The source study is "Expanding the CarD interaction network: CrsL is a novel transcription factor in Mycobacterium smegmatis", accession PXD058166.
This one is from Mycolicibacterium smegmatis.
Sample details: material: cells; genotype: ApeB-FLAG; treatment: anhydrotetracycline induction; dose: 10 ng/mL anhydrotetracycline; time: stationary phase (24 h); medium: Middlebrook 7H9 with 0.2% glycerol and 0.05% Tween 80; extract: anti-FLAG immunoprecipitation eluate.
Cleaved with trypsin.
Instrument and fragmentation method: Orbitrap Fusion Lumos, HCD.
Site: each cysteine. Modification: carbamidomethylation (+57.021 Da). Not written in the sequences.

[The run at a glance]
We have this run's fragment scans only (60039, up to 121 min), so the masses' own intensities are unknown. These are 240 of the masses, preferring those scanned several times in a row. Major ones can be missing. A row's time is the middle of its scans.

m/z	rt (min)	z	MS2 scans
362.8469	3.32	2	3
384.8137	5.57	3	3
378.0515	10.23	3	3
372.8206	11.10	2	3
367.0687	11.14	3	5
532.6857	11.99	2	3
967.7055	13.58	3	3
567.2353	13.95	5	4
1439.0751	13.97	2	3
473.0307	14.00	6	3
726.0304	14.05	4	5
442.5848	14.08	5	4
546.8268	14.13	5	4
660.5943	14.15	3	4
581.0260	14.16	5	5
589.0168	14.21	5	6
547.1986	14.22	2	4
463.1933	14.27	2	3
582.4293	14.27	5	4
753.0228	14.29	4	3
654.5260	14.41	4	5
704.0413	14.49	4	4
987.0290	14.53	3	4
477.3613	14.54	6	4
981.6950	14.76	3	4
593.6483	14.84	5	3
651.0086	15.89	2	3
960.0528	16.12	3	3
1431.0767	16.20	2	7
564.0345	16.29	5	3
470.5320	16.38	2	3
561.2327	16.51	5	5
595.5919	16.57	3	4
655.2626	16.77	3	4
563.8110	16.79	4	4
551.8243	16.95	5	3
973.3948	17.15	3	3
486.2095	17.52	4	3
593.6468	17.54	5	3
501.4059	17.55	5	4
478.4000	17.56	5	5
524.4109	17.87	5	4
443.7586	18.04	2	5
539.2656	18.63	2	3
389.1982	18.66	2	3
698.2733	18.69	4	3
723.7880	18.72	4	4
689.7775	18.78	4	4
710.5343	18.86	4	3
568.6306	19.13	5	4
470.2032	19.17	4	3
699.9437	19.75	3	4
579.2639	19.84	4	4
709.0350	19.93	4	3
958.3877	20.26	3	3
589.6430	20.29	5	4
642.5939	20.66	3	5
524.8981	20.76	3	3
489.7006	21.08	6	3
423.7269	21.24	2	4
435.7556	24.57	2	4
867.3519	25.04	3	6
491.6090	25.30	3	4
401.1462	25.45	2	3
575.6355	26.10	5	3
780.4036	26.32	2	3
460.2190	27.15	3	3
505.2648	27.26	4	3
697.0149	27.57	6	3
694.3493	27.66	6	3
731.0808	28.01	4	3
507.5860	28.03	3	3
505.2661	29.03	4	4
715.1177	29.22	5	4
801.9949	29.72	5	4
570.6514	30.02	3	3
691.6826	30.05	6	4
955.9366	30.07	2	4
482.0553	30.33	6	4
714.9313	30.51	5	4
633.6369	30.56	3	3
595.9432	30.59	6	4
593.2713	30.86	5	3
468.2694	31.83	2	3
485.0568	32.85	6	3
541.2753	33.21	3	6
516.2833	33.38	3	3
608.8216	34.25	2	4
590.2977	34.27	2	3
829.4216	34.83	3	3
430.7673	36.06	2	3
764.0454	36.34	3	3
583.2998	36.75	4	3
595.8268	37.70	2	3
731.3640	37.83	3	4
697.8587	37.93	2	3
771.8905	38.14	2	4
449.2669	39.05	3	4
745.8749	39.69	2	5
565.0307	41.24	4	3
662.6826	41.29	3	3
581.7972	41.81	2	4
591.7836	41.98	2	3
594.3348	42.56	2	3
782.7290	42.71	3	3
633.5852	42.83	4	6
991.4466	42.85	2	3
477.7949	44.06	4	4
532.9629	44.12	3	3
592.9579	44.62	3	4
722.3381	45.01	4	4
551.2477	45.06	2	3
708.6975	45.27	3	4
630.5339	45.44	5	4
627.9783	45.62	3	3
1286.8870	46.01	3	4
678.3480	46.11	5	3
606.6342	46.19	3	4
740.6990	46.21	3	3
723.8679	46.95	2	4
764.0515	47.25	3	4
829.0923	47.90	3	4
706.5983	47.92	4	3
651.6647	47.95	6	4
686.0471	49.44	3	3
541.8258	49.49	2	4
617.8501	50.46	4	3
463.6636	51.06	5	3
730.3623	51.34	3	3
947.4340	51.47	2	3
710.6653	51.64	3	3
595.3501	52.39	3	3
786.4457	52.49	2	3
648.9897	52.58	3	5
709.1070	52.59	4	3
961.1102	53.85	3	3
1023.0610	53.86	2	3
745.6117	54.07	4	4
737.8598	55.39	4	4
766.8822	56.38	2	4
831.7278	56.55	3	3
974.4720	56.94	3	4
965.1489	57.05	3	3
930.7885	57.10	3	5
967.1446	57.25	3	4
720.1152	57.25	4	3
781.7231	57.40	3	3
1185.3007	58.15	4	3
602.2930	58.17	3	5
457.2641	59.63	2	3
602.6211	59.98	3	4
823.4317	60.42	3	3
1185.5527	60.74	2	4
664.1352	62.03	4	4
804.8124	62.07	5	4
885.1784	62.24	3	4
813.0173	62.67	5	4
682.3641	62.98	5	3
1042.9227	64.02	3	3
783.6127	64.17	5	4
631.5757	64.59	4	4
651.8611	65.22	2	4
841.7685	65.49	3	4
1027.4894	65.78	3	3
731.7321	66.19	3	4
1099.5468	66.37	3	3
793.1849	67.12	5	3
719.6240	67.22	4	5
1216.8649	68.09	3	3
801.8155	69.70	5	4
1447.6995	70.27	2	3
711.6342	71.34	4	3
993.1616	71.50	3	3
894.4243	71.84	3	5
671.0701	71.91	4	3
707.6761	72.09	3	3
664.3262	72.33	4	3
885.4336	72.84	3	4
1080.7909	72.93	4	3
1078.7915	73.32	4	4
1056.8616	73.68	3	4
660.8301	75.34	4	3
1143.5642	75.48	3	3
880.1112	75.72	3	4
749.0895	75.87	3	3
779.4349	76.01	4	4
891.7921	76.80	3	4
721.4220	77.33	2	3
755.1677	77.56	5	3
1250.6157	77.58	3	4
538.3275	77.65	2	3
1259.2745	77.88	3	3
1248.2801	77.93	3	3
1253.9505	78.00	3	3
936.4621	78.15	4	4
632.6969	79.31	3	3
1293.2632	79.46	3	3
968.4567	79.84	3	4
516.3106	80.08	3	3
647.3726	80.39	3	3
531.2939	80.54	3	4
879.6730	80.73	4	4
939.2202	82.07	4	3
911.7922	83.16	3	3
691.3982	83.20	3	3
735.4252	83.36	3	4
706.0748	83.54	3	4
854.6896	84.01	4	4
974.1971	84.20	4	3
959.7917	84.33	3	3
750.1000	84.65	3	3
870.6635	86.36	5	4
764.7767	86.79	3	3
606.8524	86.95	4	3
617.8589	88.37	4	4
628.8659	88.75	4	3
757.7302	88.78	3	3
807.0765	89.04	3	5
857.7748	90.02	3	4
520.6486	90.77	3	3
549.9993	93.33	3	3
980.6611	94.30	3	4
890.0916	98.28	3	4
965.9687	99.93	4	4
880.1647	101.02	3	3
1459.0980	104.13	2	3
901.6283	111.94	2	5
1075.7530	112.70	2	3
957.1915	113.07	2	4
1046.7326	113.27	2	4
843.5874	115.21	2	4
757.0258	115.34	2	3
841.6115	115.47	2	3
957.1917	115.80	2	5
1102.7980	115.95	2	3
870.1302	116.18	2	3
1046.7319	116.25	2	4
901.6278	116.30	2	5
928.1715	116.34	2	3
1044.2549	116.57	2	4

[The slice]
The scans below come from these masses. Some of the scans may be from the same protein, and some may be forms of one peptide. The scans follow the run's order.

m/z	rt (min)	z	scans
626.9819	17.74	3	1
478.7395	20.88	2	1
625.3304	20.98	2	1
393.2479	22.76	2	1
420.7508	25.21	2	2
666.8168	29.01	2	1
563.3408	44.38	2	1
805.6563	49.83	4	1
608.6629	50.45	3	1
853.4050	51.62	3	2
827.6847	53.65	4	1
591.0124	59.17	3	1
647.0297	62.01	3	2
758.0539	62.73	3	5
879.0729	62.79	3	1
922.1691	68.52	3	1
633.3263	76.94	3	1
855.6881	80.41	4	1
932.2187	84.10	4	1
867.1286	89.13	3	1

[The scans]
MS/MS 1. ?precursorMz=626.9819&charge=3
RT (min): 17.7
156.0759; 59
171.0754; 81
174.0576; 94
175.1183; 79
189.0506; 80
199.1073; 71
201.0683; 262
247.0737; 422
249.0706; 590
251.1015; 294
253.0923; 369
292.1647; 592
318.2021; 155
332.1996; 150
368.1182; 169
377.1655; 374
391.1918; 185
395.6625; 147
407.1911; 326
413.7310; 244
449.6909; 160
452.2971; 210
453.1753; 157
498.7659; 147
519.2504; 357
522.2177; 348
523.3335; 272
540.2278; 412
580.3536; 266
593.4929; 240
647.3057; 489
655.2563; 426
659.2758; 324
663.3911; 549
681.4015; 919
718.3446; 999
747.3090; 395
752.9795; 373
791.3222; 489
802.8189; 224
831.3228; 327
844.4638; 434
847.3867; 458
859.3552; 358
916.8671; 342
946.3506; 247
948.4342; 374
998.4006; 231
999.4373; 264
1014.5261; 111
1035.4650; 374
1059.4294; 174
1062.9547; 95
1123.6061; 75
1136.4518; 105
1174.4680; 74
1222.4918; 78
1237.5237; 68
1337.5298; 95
Interpretation: RVPVAGTYSTEAQQESR
Est. probability: 0.99
Source protein: Probable arabinosyltransferase A (MSMEG_6389, A0R614)
Peak annotations:
y1	175.1183
b7-H2O(2+)	332.1996
y3	391.1918
b8-H2O(2+)	413.7310
b4	452.2971
y4	519.2504
b5	523.3335
b6	580.3536
y5	647.3057
b7-H2O	663.3911
b7	681.4015
y6	718.3446
b8	844.4638
y7	847.3867
y8	948.4342
b10-H2O	1014.5261
y9	1035.4650

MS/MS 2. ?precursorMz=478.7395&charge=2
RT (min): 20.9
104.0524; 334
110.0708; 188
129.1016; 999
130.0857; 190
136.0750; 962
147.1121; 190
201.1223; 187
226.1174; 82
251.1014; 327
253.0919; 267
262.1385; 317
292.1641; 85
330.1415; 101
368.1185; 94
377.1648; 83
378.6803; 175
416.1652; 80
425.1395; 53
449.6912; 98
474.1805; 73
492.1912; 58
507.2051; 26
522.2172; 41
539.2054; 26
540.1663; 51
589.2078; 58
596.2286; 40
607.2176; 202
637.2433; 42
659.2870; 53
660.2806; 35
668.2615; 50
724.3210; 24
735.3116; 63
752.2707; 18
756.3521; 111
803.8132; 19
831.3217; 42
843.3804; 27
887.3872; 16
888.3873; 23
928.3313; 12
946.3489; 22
Interpretation: ISPDYYAK
Est. probability: 0.40
Source protein: Probable arabinosyltransferase A (MSMEG_6389, A0R614), if the peptide is right
Peak annotations:
y1-H2O	129.1016
y1-NH3	130.0857
imm(Y)	136.0750
y1	147.1121
b2	201.1223
y6(2+)	378.6803
y6	756.3521
y7	843.3804

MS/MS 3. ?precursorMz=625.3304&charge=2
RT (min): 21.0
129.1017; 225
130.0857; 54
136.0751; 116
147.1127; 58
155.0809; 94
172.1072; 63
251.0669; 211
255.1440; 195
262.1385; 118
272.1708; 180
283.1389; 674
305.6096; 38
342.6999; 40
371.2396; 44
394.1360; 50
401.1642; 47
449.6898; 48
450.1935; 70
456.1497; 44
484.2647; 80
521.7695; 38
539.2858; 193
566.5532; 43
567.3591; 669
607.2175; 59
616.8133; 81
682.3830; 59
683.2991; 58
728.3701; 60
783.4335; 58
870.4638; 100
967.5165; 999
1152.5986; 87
Interpretation: PGQPSTDPVVPR
Est. probability: 0.99
Source protein: CDP-diacylglycerol--glycerol-3-phosphate 3-phosphatidyltransferase (pgsA3, I7G953)
Peak annotations:
b2	155.0809
a3	255.1440
y2	272.1708
b3	283.1389
y3	371.2396
int(PSTD)	401.1642
b5-NH3	450.1935
y9(2+)	484.2647
y10-H2O(2+)	539.2858
y5	567.3591
p-NH3(2+)	616.8133
y6	682.3830
b7	683.2991
y7	783.4335
y8	870.4638
y9	967.5165
y11	1152.5986

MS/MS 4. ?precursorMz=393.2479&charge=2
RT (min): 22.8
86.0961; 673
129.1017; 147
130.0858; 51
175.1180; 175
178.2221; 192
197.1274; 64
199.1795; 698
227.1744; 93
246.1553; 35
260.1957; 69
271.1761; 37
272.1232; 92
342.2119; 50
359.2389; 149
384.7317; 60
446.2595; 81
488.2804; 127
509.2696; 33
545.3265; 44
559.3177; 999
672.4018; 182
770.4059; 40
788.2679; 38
Interpretation: IIAEAIR
Est. probability: 0.90
Source protein: Probable arabinosyltransferase A (MSMEG_6389, A0R614)
Peak annotations:
imm(L/I)	86.0961
y1	175.1180
a2	199.1795
b2	227.1744
y2-NH3	271.1761
int(AEA)	272.1232
y3-NH3	342.2119
y3	359.2389
p-NH3(2+)	384.7317
y4	488.2804
y5	559.3177
y6	672.4018

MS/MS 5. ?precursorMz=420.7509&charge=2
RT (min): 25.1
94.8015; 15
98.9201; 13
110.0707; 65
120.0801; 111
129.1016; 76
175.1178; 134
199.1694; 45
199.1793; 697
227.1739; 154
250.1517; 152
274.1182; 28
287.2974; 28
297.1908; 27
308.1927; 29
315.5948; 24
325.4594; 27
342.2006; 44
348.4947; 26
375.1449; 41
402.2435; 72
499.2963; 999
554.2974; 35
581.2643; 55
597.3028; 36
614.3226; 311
Interpretation: LIDPAGVR
Est. probability: 0.95
Source protein: Triacylglyceride transporter MSMEG_3069/MSMEI_2992 (mfs, A0QWU7)
Peak annotations:
y1	175.1178
a2	199.1793
b2	227.1739
y5(2+)	250.1517
b3	342.2006
y4	402.2435
y5	499.2963
y6	614.3226

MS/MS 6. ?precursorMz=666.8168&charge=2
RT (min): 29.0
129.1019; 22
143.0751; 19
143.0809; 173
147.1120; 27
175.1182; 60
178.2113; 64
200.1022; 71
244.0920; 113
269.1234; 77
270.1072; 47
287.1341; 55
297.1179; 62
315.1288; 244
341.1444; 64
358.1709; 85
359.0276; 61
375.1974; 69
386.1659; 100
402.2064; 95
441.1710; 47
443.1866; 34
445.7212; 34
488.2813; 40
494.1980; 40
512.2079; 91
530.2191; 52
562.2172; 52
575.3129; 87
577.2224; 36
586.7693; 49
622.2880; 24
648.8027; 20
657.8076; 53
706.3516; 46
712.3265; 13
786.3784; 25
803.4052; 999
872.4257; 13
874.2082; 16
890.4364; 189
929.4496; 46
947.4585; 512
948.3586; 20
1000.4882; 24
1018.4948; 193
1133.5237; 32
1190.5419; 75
Interpretation: AAGDAGSPMSLAER
Est. probability: 0.99
Source protein: Triacylglyceride transporter MSMEG_3069/MSMEI_2992 (mfs, A0QWU7)
Peak annotations:
b2	143.0809
y1	175.1182
b3	200.1022
int(AGD)	244.0920
y2-NH3	287.1341
b4-H2O	297.1179
b4	315.1288
y3-NH3	358.1709
y3	375.1974
b5	386.1659
y7(2+)	402.2064
b6	443.1866
y8(2+)	445.7212
y4	488.2813
b7-H2O	512.2079
b7	530.2191
y5	575.3129
y12-H2O(2+)	586.7693
y13-H2O(2+)	622.2880
p-H2O(2+)	657.8076
y6	706.3516
y7-NH3	786.3784
y7	803.4052
y8-H2O	872.4257
y8	890.4364
y9-H2O	929.4496
y9	947.4585
y10-H2O	1000.4882
y10	1018.4948
y11	1133.5237
y12	1190.5419

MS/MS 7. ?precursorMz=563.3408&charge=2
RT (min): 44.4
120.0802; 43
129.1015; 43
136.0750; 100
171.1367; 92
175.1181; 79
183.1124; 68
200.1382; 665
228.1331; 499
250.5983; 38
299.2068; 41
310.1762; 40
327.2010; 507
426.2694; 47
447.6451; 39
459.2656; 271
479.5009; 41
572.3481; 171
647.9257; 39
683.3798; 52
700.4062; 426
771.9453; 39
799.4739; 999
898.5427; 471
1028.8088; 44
Interpretation: NLVVQLGNLR
Est. probability: 0.99
Source protein: Uncharacterized protein (MSMEG_6081, A0R565)
Peak annotations:
y1	175.1181
a2	200.1382
b2	228.1331
a3	299.2068
b3-NH3	310.1762
b3	327.2010
b4	426.2694
y4	459.2656
y5	572.3481
y6-NH3	683.3798
y6	700.4062
y7	799.4739
y8	898.5427

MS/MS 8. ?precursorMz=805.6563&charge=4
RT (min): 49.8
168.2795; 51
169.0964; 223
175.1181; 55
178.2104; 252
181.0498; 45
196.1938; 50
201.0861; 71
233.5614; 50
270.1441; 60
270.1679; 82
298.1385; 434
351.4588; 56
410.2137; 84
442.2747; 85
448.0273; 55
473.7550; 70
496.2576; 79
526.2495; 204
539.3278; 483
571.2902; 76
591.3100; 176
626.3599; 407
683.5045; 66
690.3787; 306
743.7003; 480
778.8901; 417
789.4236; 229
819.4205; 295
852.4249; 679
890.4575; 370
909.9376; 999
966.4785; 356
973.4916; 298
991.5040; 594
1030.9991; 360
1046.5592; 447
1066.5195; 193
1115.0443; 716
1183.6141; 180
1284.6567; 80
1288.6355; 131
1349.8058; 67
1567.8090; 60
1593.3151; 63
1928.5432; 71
Interpretation: KFDTVVEATPAELDFGSQTHSGLYSPGPLR
Est. probability: 0.99
Source protein: Probable arabinosyltransferase A (MSMEG_6389, A0R614)
Peak annotations:
int(PA)	169.0964
y1	175.1181
int(EA)	201.0861
int(ATP)	270.1441
y5(2+)	270.1679
int(PAE)	298.1385
b7(2+)	410.2137
y4	442.2747
b9(2+)	496.2576
int(PAELD)	526.2495
y5	539.3278
b11-H2O(2+)	571.2902
b5	591.3100
y6	626.3599
b6	690.3787
y21(3+)	743.7003
y15(2+)	778.8901
y7	789.4236
b7	819.4205
y16(2+)	852.4249
b8	890.4575
y17(2+)	909.9376
y18(2+)	966.4785
b9-H2O	973.4916
b9	991.5040
y19(2+)	1030.9991
y10	1046.5592
y20(2+)	1066.5195
y21(2+)	1115.0443
y11	1183.6141
y12	1284.6567
b12	1288.6355

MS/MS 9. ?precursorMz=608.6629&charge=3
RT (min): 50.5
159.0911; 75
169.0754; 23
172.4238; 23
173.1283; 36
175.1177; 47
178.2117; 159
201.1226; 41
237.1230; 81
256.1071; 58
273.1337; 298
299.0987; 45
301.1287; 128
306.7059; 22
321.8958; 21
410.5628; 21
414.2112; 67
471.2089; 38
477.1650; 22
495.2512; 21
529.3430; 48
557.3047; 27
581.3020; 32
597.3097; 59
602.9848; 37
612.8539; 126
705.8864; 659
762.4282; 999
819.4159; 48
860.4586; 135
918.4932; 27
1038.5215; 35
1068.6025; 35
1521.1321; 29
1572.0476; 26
Interpretation: NWIADRPEIAEQLLR
Est. probability: 0.90
Source protein: CRP-like cAMP-activated global transcriptional regulator (MSMEG_0539, A0QPW2)
Peak annotations:
imm(W)	159.0911
y1	175.1177
a2	273.1337
b2	301.1287
b3	414.2112
y4	529.3430
p-NH3(3+)	602.9848
y10(2+)	612.8539
y12(2+)	705.8864
y13(2+)	762.4282
y9	1068.6025

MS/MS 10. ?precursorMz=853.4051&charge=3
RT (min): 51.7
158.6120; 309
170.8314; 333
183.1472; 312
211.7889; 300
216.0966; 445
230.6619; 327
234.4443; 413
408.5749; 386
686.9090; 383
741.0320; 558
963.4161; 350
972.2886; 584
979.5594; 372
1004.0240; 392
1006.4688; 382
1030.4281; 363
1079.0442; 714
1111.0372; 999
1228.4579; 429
Interpretation: none found

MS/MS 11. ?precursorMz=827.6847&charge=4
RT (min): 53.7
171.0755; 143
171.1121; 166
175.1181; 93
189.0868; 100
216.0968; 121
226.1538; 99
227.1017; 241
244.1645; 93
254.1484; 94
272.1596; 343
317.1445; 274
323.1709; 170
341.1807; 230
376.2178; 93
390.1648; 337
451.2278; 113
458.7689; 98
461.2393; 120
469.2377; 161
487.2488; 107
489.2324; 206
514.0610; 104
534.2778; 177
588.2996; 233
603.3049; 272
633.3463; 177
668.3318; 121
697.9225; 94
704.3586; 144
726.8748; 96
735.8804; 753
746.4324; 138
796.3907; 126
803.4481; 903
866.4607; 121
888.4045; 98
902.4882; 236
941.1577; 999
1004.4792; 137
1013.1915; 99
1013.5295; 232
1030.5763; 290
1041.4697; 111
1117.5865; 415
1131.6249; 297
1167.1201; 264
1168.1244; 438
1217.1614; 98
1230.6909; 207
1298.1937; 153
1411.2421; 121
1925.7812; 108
Interpretation: GITSQPEYVVGDQPKFTMVVTNIGLVACKR
Est. probability: 0.99
Source protein: Uncharacterized protein (MSMEG_6081, A0R565)
Peak annotations:
int(TS-H2O)	171.0755
b2	171.1121
y1	175.1181
int(TS)	189.0868
int(SQ)	216.0968
int(PK)	226.1538
int(PE)	227.1017
a3	244.1645
b3-H2O	254.1484
b3	272.1596
int(TSQ)	317.1445
b4-H2O	341.1807
int(PEY)	390.1648
y8(2+)	458.7689
b5-H2O	469.2377
b5	487.2488
int(PEYV)	489.2324
y4	534.2778
int(PEYVV)	588.2996
y5	633.3463
y6	746.4324
y7	803.4481
y25(3+)	941.1577
y9	1030.5763
y20(2+)	1117.5865
y10	1131.6249
y21(2+)	1167.1201
y11	1230.6909
y23(2+)	1298.1937
y25(2+)	1411.2421

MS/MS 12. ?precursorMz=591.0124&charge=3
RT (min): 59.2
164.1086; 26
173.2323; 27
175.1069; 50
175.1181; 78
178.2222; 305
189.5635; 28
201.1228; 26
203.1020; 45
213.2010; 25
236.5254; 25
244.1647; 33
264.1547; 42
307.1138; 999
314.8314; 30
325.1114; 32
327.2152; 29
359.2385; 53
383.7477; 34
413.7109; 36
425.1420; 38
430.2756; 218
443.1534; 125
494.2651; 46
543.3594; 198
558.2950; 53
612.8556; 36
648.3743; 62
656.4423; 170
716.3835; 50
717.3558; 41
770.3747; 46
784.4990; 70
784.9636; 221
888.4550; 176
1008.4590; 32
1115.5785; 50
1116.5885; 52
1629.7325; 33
Interpretation: TTGLRPFDVQLLAALR
Est. probability: 0.99
Source protein: Protein translocase subunit SecA 2 (secA2, A0QYG9)
Peak annotations:
a2	175.1069
y1	175.1181
b2	203.1020
int(GLR)	327.2152
y3	359.2385
y4	430.2756
b9(2+)	494.2651
y5	543.3594
b10(2+)	558.2950
y11-H2O(2+)	612.8556
y6	656.4423
y7	784.4990
y14(2+)	784.9636
b8	888.4550
b10	1115.5785
b10 M+1	1116.5885

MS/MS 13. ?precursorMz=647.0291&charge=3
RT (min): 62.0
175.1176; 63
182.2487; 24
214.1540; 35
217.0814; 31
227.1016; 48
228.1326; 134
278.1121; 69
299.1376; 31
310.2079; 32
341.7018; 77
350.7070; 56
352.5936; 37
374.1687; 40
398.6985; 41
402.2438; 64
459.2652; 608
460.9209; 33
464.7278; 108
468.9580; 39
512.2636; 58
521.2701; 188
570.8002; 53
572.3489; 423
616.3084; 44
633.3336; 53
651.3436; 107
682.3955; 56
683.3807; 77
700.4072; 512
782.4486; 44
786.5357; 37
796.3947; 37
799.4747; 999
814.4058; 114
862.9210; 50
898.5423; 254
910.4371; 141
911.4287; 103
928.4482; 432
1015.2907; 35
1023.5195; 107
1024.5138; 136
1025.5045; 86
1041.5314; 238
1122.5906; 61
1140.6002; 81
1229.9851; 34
Relative to scan 7, this peptide measures about 813.40 Da heavier. Shared peaks include that scan's y1, y4, y5, y6, y7 and y8. Moved by the same mass: that scan's b2 to 1041.5314 (b10 here), b3 to 1140.6002 (b11 here).
Interpretation: QPIGPGTYNLVVQLGNLR
Est. probability: 0.99
Source protein: Uncharacterized protein (MSMEG_6081, A0R565)
Peak annotations:
y1	175.1176
int(NL)	228.1326
int(YN)	278.1121
y6(2+)	350.7070
y3	402.2438
y4	459.2652
y5	572.3489
b7-H2O	633.3336
b7	651.3436
y6-NH3	683.3807
y6	700.4072
y7-NH3	782.4486
b8-H2O	796.3947
y7	799.4747
b8	814.4058
y8	898.5423
b9-H2O	910.4371
b9-NH3	911.4287
b9	928.4482
b10-H2O	1023.5195
b10-NH3	1024.5138
b10	1041.5314
b11-H2O	1122.5906
b11	1140.6002

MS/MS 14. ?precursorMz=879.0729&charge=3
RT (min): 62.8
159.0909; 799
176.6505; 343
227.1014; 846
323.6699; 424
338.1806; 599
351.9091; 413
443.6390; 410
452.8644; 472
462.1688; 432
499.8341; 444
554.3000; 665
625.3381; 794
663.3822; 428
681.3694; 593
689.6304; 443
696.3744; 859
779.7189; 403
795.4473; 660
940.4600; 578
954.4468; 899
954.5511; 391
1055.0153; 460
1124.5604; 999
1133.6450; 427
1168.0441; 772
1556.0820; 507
Interpretation: QGDPGSSVFFSSWEDDVVAAHLER
Est. probability: 0.90
Source protein: Protein translocase subunit SecA 2 (secA2, A0QYG9)
Peak annotations:
imm(W)	159.0909
y4	554.3000
y5	625.3381
y6	696.3744
y7	795.4473
y16(2+)	954.4468
y10	1124.5604
y21(2+)	1168.0441

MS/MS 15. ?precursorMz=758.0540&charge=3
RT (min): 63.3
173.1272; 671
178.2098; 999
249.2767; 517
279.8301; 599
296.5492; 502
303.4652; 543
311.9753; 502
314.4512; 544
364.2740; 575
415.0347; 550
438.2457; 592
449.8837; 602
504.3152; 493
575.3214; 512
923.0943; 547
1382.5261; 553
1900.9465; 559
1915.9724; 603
Interpretation: none found

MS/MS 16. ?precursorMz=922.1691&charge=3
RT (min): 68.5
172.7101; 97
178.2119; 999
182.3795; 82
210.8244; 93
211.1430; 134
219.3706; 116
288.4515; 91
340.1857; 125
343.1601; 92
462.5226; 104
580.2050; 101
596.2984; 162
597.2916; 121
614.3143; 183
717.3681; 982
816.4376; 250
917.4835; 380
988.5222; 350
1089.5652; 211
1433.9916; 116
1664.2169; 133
Interpretation: LDNVTAPLISQAPLELTATVPCSVVR
Est. probability: 0.90
Source protein: Probable arabinosyltransferase A (MSMEG_6389, A0R614)
Peak annotations:
int(PL)	211.1430
int(PLE)	340.1857
b3	343.1601
b6-H2O	596.2984
b6-NH3	597.2916
b6	614.3143
y6	717.3681
y7	816.4376
y8	917.4835
y9	988.5222
y10	1089.5652

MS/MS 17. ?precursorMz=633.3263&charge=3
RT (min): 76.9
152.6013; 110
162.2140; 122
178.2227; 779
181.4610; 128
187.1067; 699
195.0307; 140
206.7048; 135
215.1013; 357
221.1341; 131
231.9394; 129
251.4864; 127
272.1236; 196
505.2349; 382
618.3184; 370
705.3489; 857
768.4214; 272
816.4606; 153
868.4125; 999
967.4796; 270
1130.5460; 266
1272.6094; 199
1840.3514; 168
Interpretation: DVGAAVLAAYVYSLDNTR
Est. probability: 0.99
Source protein: Uncharacterized protein (MSMEG_6081, A0R565)
Peak annotations:
a2	187.1067
b2	215.1013
b3	272.1236
y4	505.2349
y5	618.3184
y6	705.3489
b9	768.4214
y7	868.4125
y8	967.4796
y9	1130.5460
y11	1272.6094

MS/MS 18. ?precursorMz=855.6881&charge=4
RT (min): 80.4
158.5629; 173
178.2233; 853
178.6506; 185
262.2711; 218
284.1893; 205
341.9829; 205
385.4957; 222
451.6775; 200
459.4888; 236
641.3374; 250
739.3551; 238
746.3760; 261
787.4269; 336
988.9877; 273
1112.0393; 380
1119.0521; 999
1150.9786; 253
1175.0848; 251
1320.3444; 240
Interpretation: no peptide assigned

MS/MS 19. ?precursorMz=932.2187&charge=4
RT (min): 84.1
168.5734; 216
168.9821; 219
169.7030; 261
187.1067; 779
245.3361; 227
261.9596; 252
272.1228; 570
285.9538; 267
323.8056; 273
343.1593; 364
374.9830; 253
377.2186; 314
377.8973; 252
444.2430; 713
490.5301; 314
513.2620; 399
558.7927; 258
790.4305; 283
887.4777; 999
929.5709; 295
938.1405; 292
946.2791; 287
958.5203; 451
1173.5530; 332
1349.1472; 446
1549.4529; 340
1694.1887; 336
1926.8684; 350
Interpretation: DVGAAVLAAYVYSLDNTRLWSNLDCAPSNETLVK
Est. probability: 0.60
Source protein: Uncharacterized protein (MSMEG_6081, A0R565), if the peptide is right
Peak annotations:
a2	187.1067
b3	272.1228
b4	343.1593
y8(2+)	444.2430
b6	513.2620
y7	790.4305
y8	887.4777
y9	958.5203

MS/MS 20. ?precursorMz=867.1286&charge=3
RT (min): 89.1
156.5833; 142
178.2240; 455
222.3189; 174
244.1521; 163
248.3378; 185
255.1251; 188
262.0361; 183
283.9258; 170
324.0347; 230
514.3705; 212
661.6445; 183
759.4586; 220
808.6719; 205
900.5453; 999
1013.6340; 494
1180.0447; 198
Interpretation: LQSTDTWQDGINGGLLGITDLLLR
Est. probability: 0.60
Source protein: Probable arabinosyltransferase A (MSMEG_6389, A0R614), if the peptide is right
Peak annotations:
y4	514.3705
y8	900.5453
y9	1013.6340

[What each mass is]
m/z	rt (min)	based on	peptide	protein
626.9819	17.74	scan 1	RVPVAGTYSTEAQQESR	Probable arabinosyltransferase A (A0R614)
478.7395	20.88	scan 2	ISPDYYAK (only a guess)	Probable arabinosyltransferase A (A0R614), if the peptide is right
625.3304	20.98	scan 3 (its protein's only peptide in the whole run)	PGQPSTDPVVPR	pgsA3 (rests on one peptide)
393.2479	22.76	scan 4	IIAEAIR	Probable arabinosyltransferase A (A0R614)
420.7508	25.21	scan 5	LIDPAGVR	mfs
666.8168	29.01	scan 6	AAGDAGSPMSLAER	mfs
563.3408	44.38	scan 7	NLVVQLGNLR	Uncharacterized protein (A0R565)
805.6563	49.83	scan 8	KFDTVVEATPAELDFGSQTHSGLYSPGPLR	Probable arabinosyltransferase A (A0R614)
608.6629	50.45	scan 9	NWIADRPEIAEQLLR	CRP-like cAMP-activated global transcriptional regulator (A0QPW2)
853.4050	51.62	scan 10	unlabelled	-
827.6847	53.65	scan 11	GITSQPEYVVGDQPKFTMVVTNIGLVACKR	Uncharacterized protein (A0R565)
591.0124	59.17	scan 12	TTGLRPFDVQLLAALR	secA2
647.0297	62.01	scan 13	QPIGPGTYNLVVQLGNLR	Uncharacterized protein (A0R565)
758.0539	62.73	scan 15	unlabelled	-
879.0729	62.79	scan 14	QGDPGSSVFFSSWEDDVVAAHLER	secA2
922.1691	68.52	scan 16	LDNVTAPLISQAPLELTATVPCSVVR	Probable arabinosyltransferase A (A0R614)
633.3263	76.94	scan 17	DVGAAVLAAYVYSLDNTR	Uncharacterized protein (A0R565)
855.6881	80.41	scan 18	unlabelled	-
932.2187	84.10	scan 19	DVGAAVLAAYVYSLDNTRLWSNLDCAPSNETLVK (uncertain)	Uncharacterized protein (A0R565), if the peptide is right
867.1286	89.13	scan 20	LQSTDTWQDGINGGLLGITDLLLR (uncertain)	Probable arabinosyltransferase A (A0R614), if the peptide is right

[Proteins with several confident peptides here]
- Scans 1, 4, 8 and 16: 4 peptides of Probable arabinosyltransferase A (MSMEG_6389, A0R614). These scans cover residues 64-89, 778-784, 822-838 and 1050-1079 of its 1082 residues. Scans 2 and 20 may belong here too.
- Scans 5 and 6: 2 peptides of Triacylglyceride transporter MSMEG_3069/MSMEI_2992 (mfs, A0QWU7). These scans cover residues 259-266 and 445-458 of its 560 residues.
- Scans 7, 11, 13 and 17: 4 peptides of Uncharacterized protein (MSMEG_6081, A0R565). These scans cover residues 119-166 and 210-227 of its 261 residues. Scan 19 may belong here too.
- Scans 12 and 14: 2 peptides of Protein translocase subunit SecA 2 (secA2, A0QYG9). These scans cover residues 85-100 and 549-572 of its 784 residues.